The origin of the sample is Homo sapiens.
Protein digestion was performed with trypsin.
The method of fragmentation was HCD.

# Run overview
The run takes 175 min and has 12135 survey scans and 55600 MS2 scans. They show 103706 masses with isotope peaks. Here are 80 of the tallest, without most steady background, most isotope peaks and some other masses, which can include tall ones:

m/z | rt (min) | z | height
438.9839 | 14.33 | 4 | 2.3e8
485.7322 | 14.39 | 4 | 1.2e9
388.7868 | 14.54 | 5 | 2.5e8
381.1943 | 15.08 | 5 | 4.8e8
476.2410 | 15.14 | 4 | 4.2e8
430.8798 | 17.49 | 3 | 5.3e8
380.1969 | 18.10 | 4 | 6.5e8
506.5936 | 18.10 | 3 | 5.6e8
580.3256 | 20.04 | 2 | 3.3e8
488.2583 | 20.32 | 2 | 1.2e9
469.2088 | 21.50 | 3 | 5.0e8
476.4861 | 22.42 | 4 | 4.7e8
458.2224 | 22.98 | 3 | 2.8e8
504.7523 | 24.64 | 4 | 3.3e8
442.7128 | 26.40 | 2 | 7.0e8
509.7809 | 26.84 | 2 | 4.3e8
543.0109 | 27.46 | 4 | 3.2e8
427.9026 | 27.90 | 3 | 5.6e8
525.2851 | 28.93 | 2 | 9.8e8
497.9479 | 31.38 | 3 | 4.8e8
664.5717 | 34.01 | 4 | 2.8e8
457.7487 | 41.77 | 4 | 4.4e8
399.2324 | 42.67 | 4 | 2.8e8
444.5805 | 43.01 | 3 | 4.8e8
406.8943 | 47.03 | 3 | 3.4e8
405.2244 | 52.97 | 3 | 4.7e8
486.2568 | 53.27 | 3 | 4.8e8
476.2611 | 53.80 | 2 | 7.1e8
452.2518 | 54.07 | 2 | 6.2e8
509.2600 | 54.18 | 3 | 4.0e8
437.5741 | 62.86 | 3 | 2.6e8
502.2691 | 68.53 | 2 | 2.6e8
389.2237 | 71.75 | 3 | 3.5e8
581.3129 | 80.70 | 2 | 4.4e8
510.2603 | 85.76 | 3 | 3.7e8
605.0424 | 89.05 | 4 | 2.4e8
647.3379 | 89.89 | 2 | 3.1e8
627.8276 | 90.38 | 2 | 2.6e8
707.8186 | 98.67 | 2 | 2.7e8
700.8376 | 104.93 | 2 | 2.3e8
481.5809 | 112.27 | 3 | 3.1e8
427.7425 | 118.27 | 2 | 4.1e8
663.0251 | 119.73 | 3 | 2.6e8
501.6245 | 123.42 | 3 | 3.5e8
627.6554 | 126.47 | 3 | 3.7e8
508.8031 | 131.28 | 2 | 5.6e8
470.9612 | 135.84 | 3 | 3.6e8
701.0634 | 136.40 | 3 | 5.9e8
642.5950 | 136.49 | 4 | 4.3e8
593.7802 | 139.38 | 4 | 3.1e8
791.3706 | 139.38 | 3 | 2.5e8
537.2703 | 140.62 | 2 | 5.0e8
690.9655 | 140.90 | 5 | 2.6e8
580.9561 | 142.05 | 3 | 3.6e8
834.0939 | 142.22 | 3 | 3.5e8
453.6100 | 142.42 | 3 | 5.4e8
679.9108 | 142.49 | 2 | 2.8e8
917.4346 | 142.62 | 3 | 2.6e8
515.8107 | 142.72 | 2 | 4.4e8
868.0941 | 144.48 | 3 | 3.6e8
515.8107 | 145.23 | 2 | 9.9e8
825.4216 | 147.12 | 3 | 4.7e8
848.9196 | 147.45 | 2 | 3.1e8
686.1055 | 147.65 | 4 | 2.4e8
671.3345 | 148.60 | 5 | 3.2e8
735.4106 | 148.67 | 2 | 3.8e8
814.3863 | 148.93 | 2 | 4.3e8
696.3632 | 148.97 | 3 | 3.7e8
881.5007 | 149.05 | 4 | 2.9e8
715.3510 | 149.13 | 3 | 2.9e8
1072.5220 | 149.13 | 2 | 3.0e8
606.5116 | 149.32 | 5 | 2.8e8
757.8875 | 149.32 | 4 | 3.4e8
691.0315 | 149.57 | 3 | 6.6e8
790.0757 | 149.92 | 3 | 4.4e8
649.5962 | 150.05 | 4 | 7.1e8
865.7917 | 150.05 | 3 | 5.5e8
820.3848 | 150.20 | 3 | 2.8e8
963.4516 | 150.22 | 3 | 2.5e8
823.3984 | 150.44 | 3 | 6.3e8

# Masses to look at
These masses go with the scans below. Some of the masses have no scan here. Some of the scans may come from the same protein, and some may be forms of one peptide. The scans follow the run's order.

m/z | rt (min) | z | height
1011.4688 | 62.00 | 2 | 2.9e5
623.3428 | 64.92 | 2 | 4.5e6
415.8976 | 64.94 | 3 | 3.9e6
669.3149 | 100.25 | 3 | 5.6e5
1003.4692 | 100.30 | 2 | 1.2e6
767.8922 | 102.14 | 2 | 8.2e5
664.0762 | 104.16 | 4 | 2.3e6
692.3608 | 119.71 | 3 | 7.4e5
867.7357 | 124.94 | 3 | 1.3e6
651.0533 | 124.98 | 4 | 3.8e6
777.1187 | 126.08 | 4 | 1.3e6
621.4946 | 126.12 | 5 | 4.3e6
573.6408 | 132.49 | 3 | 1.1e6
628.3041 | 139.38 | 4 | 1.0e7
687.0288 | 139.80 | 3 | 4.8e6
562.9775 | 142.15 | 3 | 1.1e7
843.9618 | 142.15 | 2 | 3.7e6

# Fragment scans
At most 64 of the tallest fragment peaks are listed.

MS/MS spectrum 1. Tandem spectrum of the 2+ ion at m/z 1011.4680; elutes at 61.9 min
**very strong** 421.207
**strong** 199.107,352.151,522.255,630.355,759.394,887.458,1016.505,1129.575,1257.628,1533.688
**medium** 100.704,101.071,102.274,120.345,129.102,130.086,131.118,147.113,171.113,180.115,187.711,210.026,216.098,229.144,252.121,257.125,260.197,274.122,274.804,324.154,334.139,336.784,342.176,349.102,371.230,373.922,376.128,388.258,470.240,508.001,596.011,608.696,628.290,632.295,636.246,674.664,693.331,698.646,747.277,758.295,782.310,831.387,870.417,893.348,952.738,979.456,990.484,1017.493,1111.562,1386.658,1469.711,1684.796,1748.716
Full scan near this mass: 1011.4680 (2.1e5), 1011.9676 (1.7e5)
Peaks accounted for: y1 +K (147.11), y2 +L (260.20), y3 +Q (388.26), y5 +NQ (630.36), y6 +E (759.39), y7 +Q (887.46), y8 +E (1016.51), y9 +L (1129.58), y10 +Q (1257.63), y13 2+ +QM(+15.99)E (831.39), b2 +LC(+57.02) (274.12), b5 +SQM(+15.99) (636.25), b7 +EQ (893.35), y1-H2O (129.10), y1-NH3 (130.09), y3-NH3 (371.23), y7-NH3 (870.42), y9-H2O (1111.56), y12-CH4SO (1469.71), b6-H2O (747.28), internal C(+57.02)SQ (376.13), Imm-Q (101.07)
Proposed peptide: LC(+57.02)SQM(+15.99)EQLEQENQQLK
Posterior probability: 99%
Source protein: GRIP1-associated protein 1 (GRIPAP1, Q4V328)

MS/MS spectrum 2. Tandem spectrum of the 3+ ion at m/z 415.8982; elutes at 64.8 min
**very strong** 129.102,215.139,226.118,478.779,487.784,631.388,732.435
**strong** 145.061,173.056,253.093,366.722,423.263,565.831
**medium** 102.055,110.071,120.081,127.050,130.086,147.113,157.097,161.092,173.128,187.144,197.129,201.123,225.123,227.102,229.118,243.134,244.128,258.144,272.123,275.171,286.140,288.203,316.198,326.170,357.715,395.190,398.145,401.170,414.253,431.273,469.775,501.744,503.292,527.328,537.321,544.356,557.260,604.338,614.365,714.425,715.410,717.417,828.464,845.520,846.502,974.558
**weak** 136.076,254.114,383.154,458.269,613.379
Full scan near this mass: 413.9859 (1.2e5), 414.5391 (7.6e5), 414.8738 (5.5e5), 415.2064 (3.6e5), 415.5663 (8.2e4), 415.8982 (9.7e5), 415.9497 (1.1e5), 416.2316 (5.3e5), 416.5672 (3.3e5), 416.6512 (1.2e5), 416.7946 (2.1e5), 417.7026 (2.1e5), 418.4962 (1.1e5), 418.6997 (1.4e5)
Peaks accounted for: y1 +K (147.11), y2 +Q (275.17), y3 +R (431.27), y4 +L (544.36), y5 +S (631.39), y5 2+ (316.20), y6 +T (732.44), y6 2+ (366.72), y7 +L (845.52), y7 2+ (423.26), y8 +E (974.56), y8 2+ (487.78), y9 2+ +V (537.32), y10 2+ +G (565.83), b2 +N(+0.98)G (173.06), b3 +V (272.12), b4 +E (401.17), y1-H2O (129.10), y1-NH3 (130.09), y2-NH3 (258.14), y4-NH3 (527.33), y5-H2O (613.38), y5-NH3 (614.37), y6-H2O (714.43), y6-NH3 (715.41), y6-H2O 2+ (357.72), y8-H2O 2+ (478.78), b3-H2O (254.11), b4-H2O (383.15), a2 (145.06), a3 (244.13), internal GV (157.10), internal SL-CO (173.13), internal LT-CO (187.14), internal LT-H2O (197.13), internal SL (201.12), internal LT (215.14), internal EL-H2O (225.12), internal VE (229.12), internal EL (243.13), internal GVE (286.14), internal TSLR (458.27), Imm-E (102.06)
Proposed peptide: N(+0.98)GVELTSLRQK
Posterior probability: 99%
Source protein: GRIP1-associated protein 1 (GRIPAP1, Q4V328)

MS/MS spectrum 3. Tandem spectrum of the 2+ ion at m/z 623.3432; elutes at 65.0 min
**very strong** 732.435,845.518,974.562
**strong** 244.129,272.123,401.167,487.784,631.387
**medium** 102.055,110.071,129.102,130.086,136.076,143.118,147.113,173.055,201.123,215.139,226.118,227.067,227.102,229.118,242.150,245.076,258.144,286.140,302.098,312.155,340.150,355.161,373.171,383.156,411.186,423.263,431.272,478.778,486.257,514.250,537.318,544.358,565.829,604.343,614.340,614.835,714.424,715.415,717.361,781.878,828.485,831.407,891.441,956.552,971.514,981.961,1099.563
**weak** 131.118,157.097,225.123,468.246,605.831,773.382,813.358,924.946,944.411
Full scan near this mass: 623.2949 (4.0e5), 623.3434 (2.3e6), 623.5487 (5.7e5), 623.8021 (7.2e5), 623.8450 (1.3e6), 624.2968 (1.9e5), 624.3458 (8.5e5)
The same neutral mass as scan 2, at another charge and at about the same time. Recurring here: scan 2's y5, y6, y7, y7 2+, y8, y8 2+, y9 2+ and y10 2+.
Peaks accounted for: y1 +K (147.11), y3 +RQ (431.27), y4 +L (544.36), y5 +S (631.39), y6 +T (732.44), y7 +L (845.52), y7 2+ (423.26), y8 +E (974.56), y8 2+ (487.78), y9 2+ +V (537.32), y10 2+ +G (565.83), b2 +N(+0.98)G (173.06), b3 +V (272.12), b4 +E (401.17), b5 +L (514.25), b9 (971.51), b9 2+ (486.26), b10 +Q (1099.56), y1-H2O (129.10), y1-NH3 (130.09), y2-NH3 (258.14), y6-H2O (714.42), y6-NH3 (715.42), y7-NH3 (828.49), y8-H2O (956.55), y8-H2O 2+ (478.78), b4-H2O (383.16), a3 (244.13), a4 (373.17), p-H2O 2+ (614.34), p-NH3 2+ (614.84), internal GV (157.10), internal SL (201.12), internal LT (215.14), internal VE (229.12), internal GVE (286.14), Imm-E (102.06)
Proposed peptide: N(+0.98)GVELTSLRQK
Posterior probability: 99%
Source protein: GRIP1-associated protein 1 (GRIPAP1, Q4V328)

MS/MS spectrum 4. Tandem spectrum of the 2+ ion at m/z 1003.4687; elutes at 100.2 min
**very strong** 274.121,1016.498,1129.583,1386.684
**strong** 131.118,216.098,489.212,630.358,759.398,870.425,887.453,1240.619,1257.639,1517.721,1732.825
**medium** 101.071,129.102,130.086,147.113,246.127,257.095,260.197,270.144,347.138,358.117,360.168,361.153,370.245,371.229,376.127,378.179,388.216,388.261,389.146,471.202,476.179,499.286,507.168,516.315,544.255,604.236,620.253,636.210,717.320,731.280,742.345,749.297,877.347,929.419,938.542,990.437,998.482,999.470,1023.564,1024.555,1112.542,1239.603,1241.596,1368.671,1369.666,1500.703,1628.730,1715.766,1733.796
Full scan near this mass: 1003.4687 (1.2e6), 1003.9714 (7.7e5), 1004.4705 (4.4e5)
Against scan 1, the neutral mass is about 16.00 Da lighter. The peaks in common include that scan's y1, y2, y5, y6, y7, y8, y9 and y10. Moved by the same mass: scan 1's b5 to 620.25, b7 to 877.35.
Peaks accounted for: y1 +K (147.11), y2 +L (260.20), y4 +QQ (516.32), y5 +N (630.36), y6 +E (759.40), y7 +Q (887.45), y8 +E (1016.50), y9 +L (1129.58), y10 +Q (1257.64), y11 +E (1386.68), y12 +M (1517.72), y14 +SQ (1732.83), b2 +LC(+57.02) (274.12), b3 +S (361.15), b4 +Q (489.21), b5 +M (620.25), b6 +E (749.30), b7 +Q (877.35), b8 +L (990.44), y1-H2O (129.10), y1-NH3 (130.09), y3-H2O (370.25), y3-NH3 (371.23), y4-NH3 (499.29), y7-NH3 (870.43), y8-H2O (998.48), y8-NH3 (999.47), y10-NH3 (1240.62), y11-H2O (1368.67), y11-NH3 (1369.67), y12-NH3 (1500.70), b4-H2O (471.20), b6-H2O (731.28), a2 (246.13), internal SQ (216.10), internal SQM (347.14), internal C(+57.02)SQ-H2O (358.12), internal C(+57.02)SQ (376.13), internal QME (389.15), internal SQME (476.18), internal C(+57.02)SQM (507.17), Imm-Q (101.07)
Proposed peptide: LC(+57.02)SQMEQLEQENQQLK
Posterior probability: 99%
Source protein: GRIP1-associated protein 1 (GRIPAP1, Q4V328)

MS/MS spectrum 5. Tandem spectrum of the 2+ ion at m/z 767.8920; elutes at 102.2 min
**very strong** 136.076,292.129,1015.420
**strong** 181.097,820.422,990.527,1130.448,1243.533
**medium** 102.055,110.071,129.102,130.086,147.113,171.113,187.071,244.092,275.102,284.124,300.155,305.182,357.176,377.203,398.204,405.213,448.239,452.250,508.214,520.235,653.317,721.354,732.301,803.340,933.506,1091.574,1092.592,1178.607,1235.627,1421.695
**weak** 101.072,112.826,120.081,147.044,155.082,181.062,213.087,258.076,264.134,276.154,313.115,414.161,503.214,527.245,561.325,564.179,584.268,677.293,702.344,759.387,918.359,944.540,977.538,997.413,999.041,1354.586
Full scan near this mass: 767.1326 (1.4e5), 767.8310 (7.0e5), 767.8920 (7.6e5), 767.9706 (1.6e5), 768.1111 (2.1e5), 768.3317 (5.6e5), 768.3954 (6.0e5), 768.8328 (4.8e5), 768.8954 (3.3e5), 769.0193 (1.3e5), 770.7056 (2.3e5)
Peaks accounted for: y1 +K (147.11), y2 +E (276.15), y3 +T (377.20), y4 +A (448.24), y5 +I (561.33), y6 +C(+57.02) (721.35), y7 +V (820.42), y8 +I (933.51), y9 +G (990.53), y10 +T (1091.57), y11 +S (1178.61), y12 +G (1235.63), y14 +GE (1421.70), b2 +IG (171.11), b3 +E (300.16), b4 +G (357.18), y1-H2O (129.10), y1-NH3 (130.09), y14-H2O 2+ (702.34), b6-H2O (527.25), b7-H2O (584.27), internal GEG (244.09), Imm-E (102.06)
Proposed peptide: IGEGSTGIVC(+57.02)IATEK
Posterior probability: 99%
Source protein: Serine/threonine-protein kinase PAK 5 (PAK5, Q9P286)

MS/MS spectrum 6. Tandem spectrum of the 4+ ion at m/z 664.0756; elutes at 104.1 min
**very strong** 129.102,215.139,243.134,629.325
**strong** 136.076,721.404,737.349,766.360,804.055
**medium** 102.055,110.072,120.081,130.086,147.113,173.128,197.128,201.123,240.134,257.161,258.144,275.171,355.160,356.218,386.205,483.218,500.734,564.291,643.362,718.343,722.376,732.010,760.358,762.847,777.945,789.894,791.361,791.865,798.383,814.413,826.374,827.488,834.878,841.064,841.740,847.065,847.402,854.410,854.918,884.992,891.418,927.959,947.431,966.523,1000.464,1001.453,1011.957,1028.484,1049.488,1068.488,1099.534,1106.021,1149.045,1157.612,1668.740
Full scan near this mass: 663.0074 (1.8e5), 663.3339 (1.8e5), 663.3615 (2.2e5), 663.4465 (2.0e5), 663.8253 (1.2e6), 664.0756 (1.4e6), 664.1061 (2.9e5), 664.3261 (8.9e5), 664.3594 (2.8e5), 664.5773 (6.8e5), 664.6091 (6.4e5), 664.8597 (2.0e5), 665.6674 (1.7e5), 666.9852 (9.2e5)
Peaks accounted for: y1 +K (147.11), y2 +Q (275.17), y5 +PQE (629.33), y7 +FD (891.42), y9 +TG (1049.49), y13 2+ (789.89), y14 2+ +E (854.41), y17 2+ +SNF (1028.48), y18 3+ +P (718.34), y19 3+ +G (737.35), y20 2+ +S (1149.05), y20 3+ (766.36), y21 3+ +I (804.06), y22 3+ +E (847.07), b2 +IE (243.13), b3 +I (356.22), y1-H2O (129.10), y1-NH3 (130.09), y2-H2O (257.16), y2-NH3 (258.14), y3-H2O (386.21), y18-NH3 2+ (1068.49), a2 (215.14), internal IS-CO (173.13), internal IS (201.12), internal PQE (355.16), internal PQEQ (483.22), Imm-E (102.06), Imm-H (110.07), Imm-F (120.08), y22 3+ iso1 (847.40), y14 2+ iso1 (854.92)
Proposed peptide: IEISGPSNFEHRVHTGFDPQEQK at M+1
Posterior probability: 99%
Source protein: Serine/threonine-protein kinase PAK 5 (PAK5, Q9P286)

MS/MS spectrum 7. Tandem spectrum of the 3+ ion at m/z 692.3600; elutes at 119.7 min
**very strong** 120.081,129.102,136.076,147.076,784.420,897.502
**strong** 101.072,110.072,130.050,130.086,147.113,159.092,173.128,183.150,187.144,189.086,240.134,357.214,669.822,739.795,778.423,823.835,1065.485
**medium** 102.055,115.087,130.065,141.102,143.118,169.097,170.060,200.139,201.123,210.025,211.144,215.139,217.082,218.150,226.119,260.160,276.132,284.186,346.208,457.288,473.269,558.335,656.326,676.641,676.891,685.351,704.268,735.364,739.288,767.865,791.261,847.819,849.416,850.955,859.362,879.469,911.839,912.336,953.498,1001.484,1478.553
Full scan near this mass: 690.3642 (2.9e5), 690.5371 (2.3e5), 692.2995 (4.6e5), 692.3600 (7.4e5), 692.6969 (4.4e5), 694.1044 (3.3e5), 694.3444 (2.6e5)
Peaks accounted for: y1 +K (147.11), y2 +A (218.15), y3 +Q (346.21), y6 +EM(+15.99)L (735.36), y7 +N (849.42), y9 +SE (1065.49), b2 +KA (200.14), b6 (685.35), b7 +V (784.42), b8 +L (897.50), y1-H2O (129.10), y1-NH3 (130.09), y2-NH3 (201.12), y9-CH4SO (1001.48), Imm-Q (101.07), Imm-E (102.06)
Proposed peptide: KAQEVEVLLSENEM(+15.99)LQAK
Posterior probability: 99%
Source protein: GRIP1-associated protein 1 (GRIPAP1, Q4V328)

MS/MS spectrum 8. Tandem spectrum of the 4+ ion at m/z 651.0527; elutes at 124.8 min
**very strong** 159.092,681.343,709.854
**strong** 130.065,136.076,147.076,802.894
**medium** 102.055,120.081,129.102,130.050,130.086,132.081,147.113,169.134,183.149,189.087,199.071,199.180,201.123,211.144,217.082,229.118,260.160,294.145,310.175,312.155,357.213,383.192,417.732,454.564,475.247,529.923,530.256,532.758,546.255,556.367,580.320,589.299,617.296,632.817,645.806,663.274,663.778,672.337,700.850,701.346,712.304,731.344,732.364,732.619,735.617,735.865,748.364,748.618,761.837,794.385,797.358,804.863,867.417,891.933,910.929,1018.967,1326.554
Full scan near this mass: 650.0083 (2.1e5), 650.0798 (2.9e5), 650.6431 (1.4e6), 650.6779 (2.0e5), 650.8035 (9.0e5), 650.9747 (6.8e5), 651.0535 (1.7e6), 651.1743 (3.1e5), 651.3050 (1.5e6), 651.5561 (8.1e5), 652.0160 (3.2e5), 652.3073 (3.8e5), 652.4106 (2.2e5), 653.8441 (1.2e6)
Peaks accounted for: y1 +K (147.11), y4 +RRP (556.37), y6 2+ +YD (417.73), y7 2+ +D (475.25), y8 2+ +D (532.76), y9 2+ +L (589.30), y10 2+ +S (632.82), y11 2+ +P (681.34), y11 3+ (454.56), y12 2+ +G (709.85), y13 2+ +W (802.89), y14 2+ +E (867.42), y15 2+ +S (910.93), y17 2+ +SE (1018.97), b2 +ES (217.08), y1-H2O (129.10), y1-NH3 (130.09), y11-H2O 2+ (672.34), y12-H2O 2+ (700.85), y12-NH3 2+ (701.35), y13-NH3 2+ (794.39), b2-H2O (199.07), b3-H2O (312.16), b4-H2O (383.19), b5-H2O (546.26), a1 (102.06), a2 (189.09), internal SL (201.12), internal LD (229.12), Imm-Y (136.08), Imm-W (159.09)
Proposed peptide: ESLAYSESEWGPSLDDYDRRPK at M+1
Posterior probability: 99%
Source protein: Serine/threonine-protein kinase PAK 5 (PAK5, Q9P286)

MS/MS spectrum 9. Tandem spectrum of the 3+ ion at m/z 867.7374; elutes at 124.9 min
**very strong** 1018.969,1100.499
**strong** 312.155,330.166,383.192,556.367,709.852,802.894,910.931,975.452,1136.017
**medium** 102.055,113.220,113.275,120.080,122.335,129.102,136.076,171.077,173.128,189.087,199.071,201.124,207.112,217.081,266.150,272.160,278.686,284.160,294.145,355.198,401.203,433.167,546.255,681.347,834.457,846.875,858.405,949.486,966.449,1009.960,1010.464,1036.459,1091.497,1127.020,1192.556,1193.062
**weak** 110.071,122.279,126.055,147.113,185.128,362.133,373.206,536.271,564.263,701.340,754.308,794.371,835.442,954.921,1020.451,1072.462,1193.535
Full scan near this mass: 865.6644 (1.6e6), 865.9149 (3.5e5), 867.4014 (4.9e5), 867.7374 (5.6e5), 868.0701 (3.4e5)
Peaks accounted for: y1 +K (147.11), y4 +RRP (556.37), y4 2+ (278.69), y6 +YD (834.46), y7 +D (949.49), y11 2+ (681.35), y12 2+ +G (709.85), y13 2+ +W (802.89), y15 2+ +SE (910.93), y16 2+ +E (975.45), y17 2+ +S (1018.97), y18 2+ +Y (1100.50), y19 2+ +A (1136.02), y20 2+ +L (1192.56), b2 +ES (217.08), b3 +L (330.17), b4 +A (401.20), b5 +Y (564.26), y1-H2O (129.10), y12-NH3 2+ (701.34), y14-H2O 2+ (858.41), y16-H2O 2+ (966.45), y17-H2O 2+ (1009.96), y17-NH3 2+ (1010.46), y18-H2O 2+ (1091.50), y19-H2O 2+ (1127.02), b2-H2O (199.07), b3-H2O (312.16), b4-H2O (383.19), b5-H2O (546.26), a1 (102.06), a2 (189.09), a4 (373.21), a5 (536.27), internal SL-CO (173.13), internal LA (185.13), internal SL (201.12), internal SLA (272.16), internal GPSL (355.20), Imm-Y (136.08), y20 2+ iso1 (1193.06)
Proposed peptide: ESLAYSESEWGPSLDDYDRRPK at M+1
Posterior probability: 99%
Source protein: Serine/threonine-protein kinase PAK 5 (PAK5, Q9P286)

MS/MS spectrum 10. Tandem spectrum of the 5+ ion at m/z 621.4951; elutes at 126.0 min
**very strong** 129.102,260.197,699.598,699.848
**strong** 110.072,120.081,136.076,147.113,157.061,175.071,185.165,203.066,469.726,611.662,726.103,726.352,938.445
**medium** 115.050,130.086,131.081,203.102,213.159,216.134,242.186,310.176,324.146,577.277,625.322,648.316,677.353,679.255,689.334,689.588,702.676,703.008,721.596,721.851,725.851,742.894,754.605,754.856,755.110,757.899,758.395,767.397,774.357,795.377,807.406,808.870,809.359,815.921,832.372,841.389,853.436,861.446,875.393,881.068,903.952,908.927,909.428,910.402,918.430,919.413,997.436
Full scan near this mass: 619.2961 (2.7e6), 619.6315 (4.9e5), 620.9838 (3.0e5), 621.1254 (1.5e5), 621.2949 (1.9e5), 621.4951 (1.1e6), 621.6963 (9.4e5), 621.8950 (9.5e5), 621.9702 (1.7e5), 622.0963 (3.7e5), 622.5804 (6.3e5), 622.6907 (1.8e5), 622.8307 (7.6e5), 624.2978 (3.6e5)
Peaks accounted for: y1 +K (147.11), y2 +L (260.20), y5 +YSD (625.32), y7 +SE (841.39), y8 +P (938.45), y8 2+ (469.73), y12 2+ (677.35), y17 3+ (648.32), y18 3+ +Y (702.68), b2 +SD (203.07), b5 +FAR (577.28), b9 (997.44), b23 3+ (881.07), y1-H2O (129.10), y1-NH3 (130.09), y2-H2O (242.19), y13-H2O 2+ (725.85), y13-NH3 2+ (726.35), b14-H2O 2+ (808.87), b14-NH3 2+ (809.36), a2 (175.07), internal SK (216.13), internal PSEYSD (679.26), Imm-H (110.07), Imm-F (120.08), Imm-Y (136.08), y18 3+ iso1 (703.01)
Proposed peptide: SDFARFSADYHSHLDSLSKPSEYSDLK at M+1
Posterior probability: 90%
Source protein: Serine/threonine-protein kinase PAK 5 (PAK5, Q9P286)

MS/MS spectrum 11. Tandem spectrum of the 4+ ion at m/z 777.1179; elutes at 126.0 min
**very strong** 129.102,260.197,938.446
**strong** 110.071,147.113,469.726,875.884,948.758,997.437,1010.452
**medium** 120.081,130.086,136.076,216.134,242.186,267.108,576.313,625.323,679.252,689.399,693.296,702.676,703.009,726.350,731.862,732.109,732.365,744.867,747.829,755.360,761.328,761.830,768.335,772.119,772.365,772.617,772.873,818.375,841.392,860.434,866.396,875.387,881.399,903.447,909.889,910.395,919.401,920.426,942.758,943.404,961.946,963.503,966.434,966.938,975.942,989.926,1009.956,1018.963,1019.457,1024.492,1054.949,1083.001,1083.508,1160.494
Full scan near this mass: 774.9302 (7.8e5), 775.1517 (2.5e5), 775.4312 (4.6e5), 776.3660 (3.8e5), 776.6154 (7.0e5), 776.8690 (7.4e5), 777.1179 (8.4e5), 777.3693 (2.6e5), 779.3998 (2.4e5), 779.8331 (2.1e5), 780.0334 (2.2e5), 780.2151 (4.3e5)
Peaks accounted for: y1 +K (147.11), y2 +L (260.20), y5 +YSD (625.32), y7 +SE (841.39), y8 +P (938.45), y8 2+ (469.73), y16 2+ (903.45), y18 3+ +YH (702.68), b9 (997.44), b10 +Y (1160.49), b13 2+ +HSH (761.33), b15 2+ +LD (875.39), b18 2+ +SLS (1018.96), b19 2+ +K (1083.00), y1-H2O (129.10), y1-NH3 (130.09), y2-H2O (242.19), y13-NH3 2+ (726.35), b16-H2O 2+ (909.89), b16-NH3 2+ (910.40), b17-H2O 2+ (966.43), b18-H2O 2+ (1009.96), b18-NH3 2+ (1010.45), internal SK (216.13), internal PSEYSD (679.25), Imm-H (110.07), Imm-F (120.08), Imm-Y (136.08), y18 3+ iso1 (703.01), b13 2+ iso1 (761.83), b15 2+ iso1 (875.88), b17-H2O 2+ iso1 (966.94), b18 2+ iso1 (1019.46), b19 2+ iso1 (1083.51)
Proposed peptide: SDFARFSADYHSHLDSLSKPSEYSDLK at M+3
Posterior probability: 90%
Source protein: Serine/threonine-protein kinase PAK 5 (PAK5, Q9P286)

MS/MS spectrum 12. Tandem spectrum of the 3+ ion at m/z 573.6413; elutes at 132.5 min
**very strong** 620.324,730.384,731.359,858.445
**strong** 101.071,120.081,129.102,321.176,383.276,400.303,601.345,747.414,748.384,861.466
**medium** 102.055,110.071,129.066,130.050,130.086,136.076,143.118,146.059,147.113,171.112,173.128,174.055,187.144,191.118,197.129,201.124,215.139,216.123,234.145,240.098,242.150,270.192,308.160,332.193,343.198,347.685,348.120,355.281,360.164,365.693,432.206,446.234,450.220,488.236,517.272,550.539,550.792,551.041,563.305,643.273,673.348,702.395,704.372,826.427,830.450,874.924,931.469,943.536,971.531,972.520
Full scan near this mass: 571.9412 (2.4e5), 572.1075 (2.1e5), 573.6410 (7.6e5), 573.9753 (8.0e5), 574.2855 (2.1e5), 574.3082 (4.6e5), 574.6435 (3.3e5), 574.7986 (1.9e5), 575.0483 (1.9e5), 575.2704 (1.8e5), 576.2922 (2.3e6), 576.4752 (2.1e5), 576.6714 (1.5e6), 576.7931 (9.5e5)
Peaks accounted for: y1 +K (147.11), y2 +S (234.15), y3 +S (321.18), y4 +E (450.22), y5 +L (563.31), y6 +G (620.32), y7 +Q (748.38), y8 +L (861.47), b2 +RL (270.19), b3 +L (383.28), b4 +W(+31.99) (601.35), b5 +E (730.38), b6 +Q (858.45), b7 +L (971.53), y1-H2O (129.10), y1-NH3 (130.09), y4-H2O (432.21), y7-NH3 (731.36), a3 (355.28), a5 (702.40), a6 (830.45), a7 (943.54), internal GL-CO (143.12), internal GL (171.11), internal QL (242.15), internal W(+31.99)E (348.12), Imm-Q (101.07), Imm-E (102.06)
Proposed peptide: RLLW(+31.99)EQLQGLESSK
Posterior probability: 90%
Source protein: GRIP1-associated protein 1 (GRIPAP1, Q4V328)

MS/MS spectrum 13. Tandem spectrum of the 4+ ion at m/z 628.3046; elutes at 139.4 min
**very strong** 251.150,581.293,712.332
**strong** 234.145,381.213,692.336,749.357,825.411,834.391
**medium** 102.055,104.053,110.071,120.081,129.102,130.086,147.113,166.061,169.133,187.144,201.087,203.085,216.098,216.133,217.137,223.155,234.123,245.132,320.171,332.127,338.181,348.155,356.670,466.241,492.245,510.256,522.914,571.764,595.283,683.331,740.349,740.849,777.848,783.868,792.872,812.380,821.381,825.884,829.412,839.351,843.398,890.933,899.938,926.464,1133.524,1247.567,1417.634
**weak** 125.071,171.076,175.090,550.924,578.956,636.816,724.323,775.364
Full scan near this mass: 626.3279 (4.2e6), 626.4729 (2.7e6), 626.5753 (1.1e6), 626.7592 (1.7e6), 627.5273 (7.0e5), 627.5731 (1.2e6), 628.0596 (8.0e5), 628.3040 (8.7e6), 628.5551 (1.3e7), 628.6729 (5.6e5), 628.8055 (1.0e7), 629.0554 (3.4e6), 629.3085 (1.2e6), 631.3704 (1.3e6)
Peaks accounted for: y1 +K (147.11), y2 +S (234.15), y3 +F (381.21), y4 +E (510.26), y5 +A (581.29), y6 +M (712.33), y6 2+ (356.67), y7 +L (825.41), y8 +T (926.46), b2 +LH (251.15), b3 +S (338.18), b4 +Q (466.24), b5 +E (595.28), b6 +E (724.32), b7 +D (839.35), b9 2+ +FR (571.76), b11 2+ +LQ (692.34), b12 2+ +N (749.36), b13 2+ +S (792.87), b14 2+ +T (843.40), b15 2+ +L (899.94), y1-H2O (129.10), y1-NH3 (130.09), y2-H2O (216.13), y4-H2O (492.25), y6-NH3 2+ (348.16), b3-H2O (320.17), b11-H2O 2+ (683.33), b12-H2O 2+ (740.35), b12-NH3 2+ (740.85), b13-H2O 2+ (783.87), b14-H2O 2+ (834.39), b15-H2O 2+ (890.93), a2 (223.16), internal MA-CO (175.09), internal AE (201.09), internal MA (203.09), internal SQ (216.10), internal LM-CO (217.14), internal LM (245.13), internal MAE (332.13), Imm-E (102.06), Imm-M (104.05), Imm-H (110.07), Imm-F (120.08)
Proposed peptide: LHSQEEDFRLQNSTLMAEFSK
Posterior probability: 99%
Source protein: GRIP1-associated protein 1 (GRIPAP1, Q4V328)

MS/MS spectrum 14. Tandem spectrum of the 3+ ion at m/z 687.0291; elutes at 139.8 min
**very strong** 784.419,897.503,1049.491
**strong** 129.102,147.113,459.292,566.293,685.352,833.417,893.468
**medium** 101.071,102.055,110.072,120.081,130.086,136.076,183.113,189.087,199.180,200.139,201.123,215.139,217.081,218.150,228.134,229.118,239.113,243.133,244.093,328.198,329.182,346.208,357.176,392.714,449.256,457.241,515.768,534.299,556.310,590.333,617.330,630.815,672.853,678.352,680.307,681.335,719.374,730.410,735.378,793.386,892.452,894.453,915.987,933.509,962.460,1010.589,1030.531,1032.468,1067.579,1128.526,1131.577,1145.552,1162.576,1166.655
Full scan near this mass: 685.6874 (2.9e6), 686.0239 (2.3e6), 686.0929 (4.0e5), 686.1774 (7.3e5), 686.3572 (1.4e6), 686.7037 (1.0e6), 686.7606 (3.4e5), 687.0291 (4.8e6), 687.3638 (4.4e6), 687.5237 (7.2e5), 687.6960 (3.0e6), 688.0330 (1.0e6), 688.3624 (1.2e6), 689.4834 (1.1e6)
Against scan 7, this peptide measures about 15.99 Da lighter. Recurring here: scan 7's b2, b6, b7, b8, y1, y2 and y3. Moved by the same mass: scan 7's y6 to 719.37, y7 to 833.42, y9 to 1049.49.
Peaks accounted for: y1 +K (147.11), y2 +A (218.15), y3 +Q (346.21), y4 +L (459.29), y5 +M (590.33), y6 +E (719.37), y7 +N (833.42), y8 +E (962.46), y9 +S (1049.49), y10 +L (1162.58), b2 +KA (200.14), b3 +Q (328.20), b4 +E (457.24), b5 +V (556.31), b6 +E (685.35), b7 +V (784.42), b7 2+ (392.71), b8 +L (897.50), b8 2+ (449.26), b9 +L (1010.59), b13 2+ (735.38), y1-H2O (129.10), y1-NH3 (130.09), y2-NH3 (201.12), y3-NH3 (329.18), y9-NH3 (1032.47), y10-NH3 (1145.55), b2-NH3 (183.11), internal SE-CO (189.09), internal SE (217.08), internal EV (229.12), internal EN (244.09), internal QEV (357.18), Imm-Q (101.07), Imm-E (102.06)
Proposed peptide: KAQEVEVLLSENEMLQAK
Posterior probability: 99%
Source protein: GRIP1-associated protein 1 (GRIPAP1, Q4V328)

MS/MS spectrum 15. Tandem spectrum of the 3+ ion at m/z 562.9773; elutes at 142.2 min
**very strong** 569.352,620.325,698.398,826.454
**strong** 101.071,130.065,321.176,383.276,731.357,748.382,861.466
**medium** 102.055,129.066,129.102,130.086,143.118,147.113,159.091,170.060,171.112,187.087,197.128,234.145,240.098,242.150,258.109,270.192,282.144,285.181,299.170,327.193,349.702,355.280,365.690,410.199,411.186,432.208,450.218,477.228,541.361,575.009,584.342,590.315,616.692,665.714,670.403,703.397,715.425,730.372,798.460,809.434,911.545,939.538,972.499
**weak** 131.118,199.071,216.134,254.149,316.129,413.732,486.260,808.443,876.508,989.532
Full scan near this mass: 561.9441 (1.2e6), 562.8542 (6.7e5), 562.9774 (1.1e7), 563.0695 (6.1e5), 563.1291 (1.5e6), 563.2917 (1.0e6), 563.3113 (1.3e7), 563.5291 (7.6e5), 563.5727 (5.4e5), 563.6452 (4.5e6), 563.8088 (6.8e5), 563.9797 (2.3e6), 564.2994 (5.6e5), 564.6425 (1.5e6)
Relative to scan 12, this peptide measures about 31.99 Da lighter. The peaks in common include scan 12's b3, y1, y2, y3, y4, y6, y7 and y8. Moved by the same mass: that scan's b4 to 569.35, b5 to 698.40, b6 to 826.45, b7 to 939.54.
Peaks accounted for: y1 +K (147.11), y2 +S (234.15), y3 +S (321.18), y4 +E (450.22), y6 +GL (620.33), y7 +Q (748.38), y8 +L (861.47), y9 +Q (989.53), b2 +RL (270.19), b3 +L (383.28), b4 +W (569.35), b4 2+ (285.18), b5 +E (698.40), b5 2+ (349.70), b6 +Q (826.45), b6 2+ (413.73), b7 +L (939.54), y1-H2O (129.10), y1-NH3 (130.09), y2-H2O (216.13), y4-H2O (432.21), y7-H2O (730.37), y7-NH3 (731.36), y7-H2O 2+ (365.69), y9-NH3 (972.50), y9-H2O 2+ (486.26), b6-H2O (808.44), b6-NH3 (809.43), a3 (355.28), a4 (541.36), a5 (670.40), a6 (798.46), a7 (911.55), internal GL-CO (143.12), internal GL (171.11), internal EQ-H2O (240.10), internal QL (242.15), internal EQ (258.11), internal LQG (299.17), internal WE (316.13), Imm-Q (101.07), Imm-E (102.06), Imm-W (159.09)
Proposed peptide: RLLWEQLQGLESSK
Posterior probability: 99%
Source protein: GRIP1-associated protein 1 (GRIPAP1, Q4V328)

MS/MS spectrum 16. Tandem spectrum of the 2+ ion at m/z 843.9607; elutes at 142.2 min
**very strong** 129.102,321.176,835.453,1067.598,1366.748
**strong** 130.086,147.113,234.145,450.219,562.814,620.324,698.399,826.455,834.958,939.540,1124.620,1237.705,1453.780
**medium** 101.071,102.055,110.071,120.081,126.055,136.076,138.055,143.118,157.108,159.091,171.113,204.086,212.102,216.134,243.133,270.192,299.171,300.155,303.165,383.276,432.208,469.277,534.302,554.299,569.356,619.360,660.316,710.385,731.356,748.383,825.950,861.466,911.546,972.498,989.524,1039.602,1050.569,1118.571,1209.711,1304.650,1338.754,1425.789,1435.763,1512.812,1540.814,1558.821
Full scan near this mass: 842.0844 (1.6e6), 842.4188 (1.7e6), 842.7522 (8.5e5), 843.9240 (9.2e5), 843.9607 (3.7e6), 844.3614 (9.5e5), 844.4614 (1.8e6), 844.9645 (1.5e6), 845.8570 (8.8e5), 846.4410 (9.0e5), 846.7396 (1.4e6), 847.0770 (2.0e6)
Same neutral mass as scan 15, in a different charge state and at about the same time. The peaks in common include that scan's y1, y2, y3, y4, y6, y7, y8 and y9.
Peaks accounted for: y1 +K (147.11), y2 +S (234.15), y3 +S (321.18), y4 +E (450.22), y6 +GL (620.32), y7 +Q (748.38), y8 +L (861.47), y9 +Q (989.52), y10 +E (1118.57), y11 +W (1304.65), b2 +RL (270.19), b3 +L (383.28), b4 +W (569.36), b5 +E (698.40), b6 +Q (826.46), b7 +L (939.54), b8 +Q (1067.60), b8 2+ (534.30), b9 +G (1124.62), b9 2+ (562.81), b10 +L (1237.71), b10 2+ (619.36), b11 +E (1366.75), b12 +S (1453.78), b13 +S (1540.81), y1-H2O (129.10), y1-NH3 (130.09), y2-H2O (216.13), y3-H2O (303.17), y4-H2O (432.21), y7-NH3 (731.36), y9-NH3 (972.50), y13-H2O (1512.81), b8-NH3 (1050.57), b9-NH3 2+ (554.30), b12-H2O (1435.76), a7 (911.55), a8 (1039.60), a10 (1209.71), a11 (1338.75), a12 (1425.79), p-H2O 2+ (834.96), p-NH3 2+ (835.45), internal GL-CO (143.12), internal GL (171.11), internal LE (243.13), internal LQG (299.17), internal GLE (300.16), Imm-Q (101.07), Imm-E (102.06), Imm-W (159.09)
Proposed peptide: RLLWEQLQGLESSK
Posterior probability: 99%
Source protein: GRIP1-associated protein 1 (GRIPAP1, Q4V328)

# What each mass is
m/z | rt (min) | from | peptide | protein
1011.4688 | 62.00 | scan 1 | LC(+57.02)SQM(+15.99)EQLEQENQQLK | GRIPAP1
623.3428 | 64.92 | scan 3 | N(+0.98)GVELTSLRQK | GRIPAP1
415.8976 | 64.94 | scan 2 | N(+0.98)GVELTSLRQK | GRIPAP1
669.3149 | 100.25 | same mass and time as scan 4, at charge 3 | LC(+57.02)SQMEQLEQENQQLK | GRIPAP1
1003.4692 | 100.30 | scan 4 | LC(+57.02)SQMEQLEQENQQLK | GRIPAP1
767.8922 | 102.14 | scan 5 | IGEGSTGIVC(+57.02)IATEK | PAK5
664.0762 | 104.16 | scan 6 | IEISGPSNFEHRVHTGFDPQEQK at M+1 | PAK5
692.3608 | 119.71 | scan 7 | KAQEVEVLLSENEM(+15.99)LQAK | GRIPAP1
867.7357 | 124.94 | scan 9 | ESLAYSESEWGPSLDDYDRRPK at M+1 | PAK5
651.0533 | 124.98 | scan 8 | ESLAYSESEWGPSLDDYDRRPK at M+1 | PAK5
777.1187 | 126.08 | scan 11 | SDFARFSADYHSHLDSLSKPSEYSDLK at M+3 | PAK5
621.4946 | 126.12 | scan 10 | SDFARFSADYHSHLDSLSKPSEYSDLK at M+1 | PAK5
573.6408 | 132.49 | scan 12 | RLLW(+31.99)EQLQGLESSK | GRIPAP1
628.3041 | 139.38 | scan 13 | LHSQEEDFRLQNSTLMAEFSK | GRIPAP1
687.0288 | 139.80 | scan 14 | KAQEVEVLLSENEMLQAK | GRIPAP1
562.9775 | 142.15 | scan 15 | RLLWEQLQGLESSK | GRIPAP1
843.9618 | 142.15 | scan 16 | RLLWEQLQGLESSK | GRIPAP1

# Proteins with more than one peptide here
- Scans 1, 2, 3, 4, 7, 12, 13, 14, 15 and 16: 5 peptides of GRIP1-associated protein 1 (GRIPAP1, Q4V328). These scans cover residues 34-44, 64-118 and 204-217 of its 841 residues.
- Scans 5, 6, 8, 9, 10 and 11: 4 peptides of Serine/threonine-protein kinase PAK 5 (PAK5, Q9P286). These scans cover residues 9-31, 190-216, 248-269 and 455-469 of its 719 residues.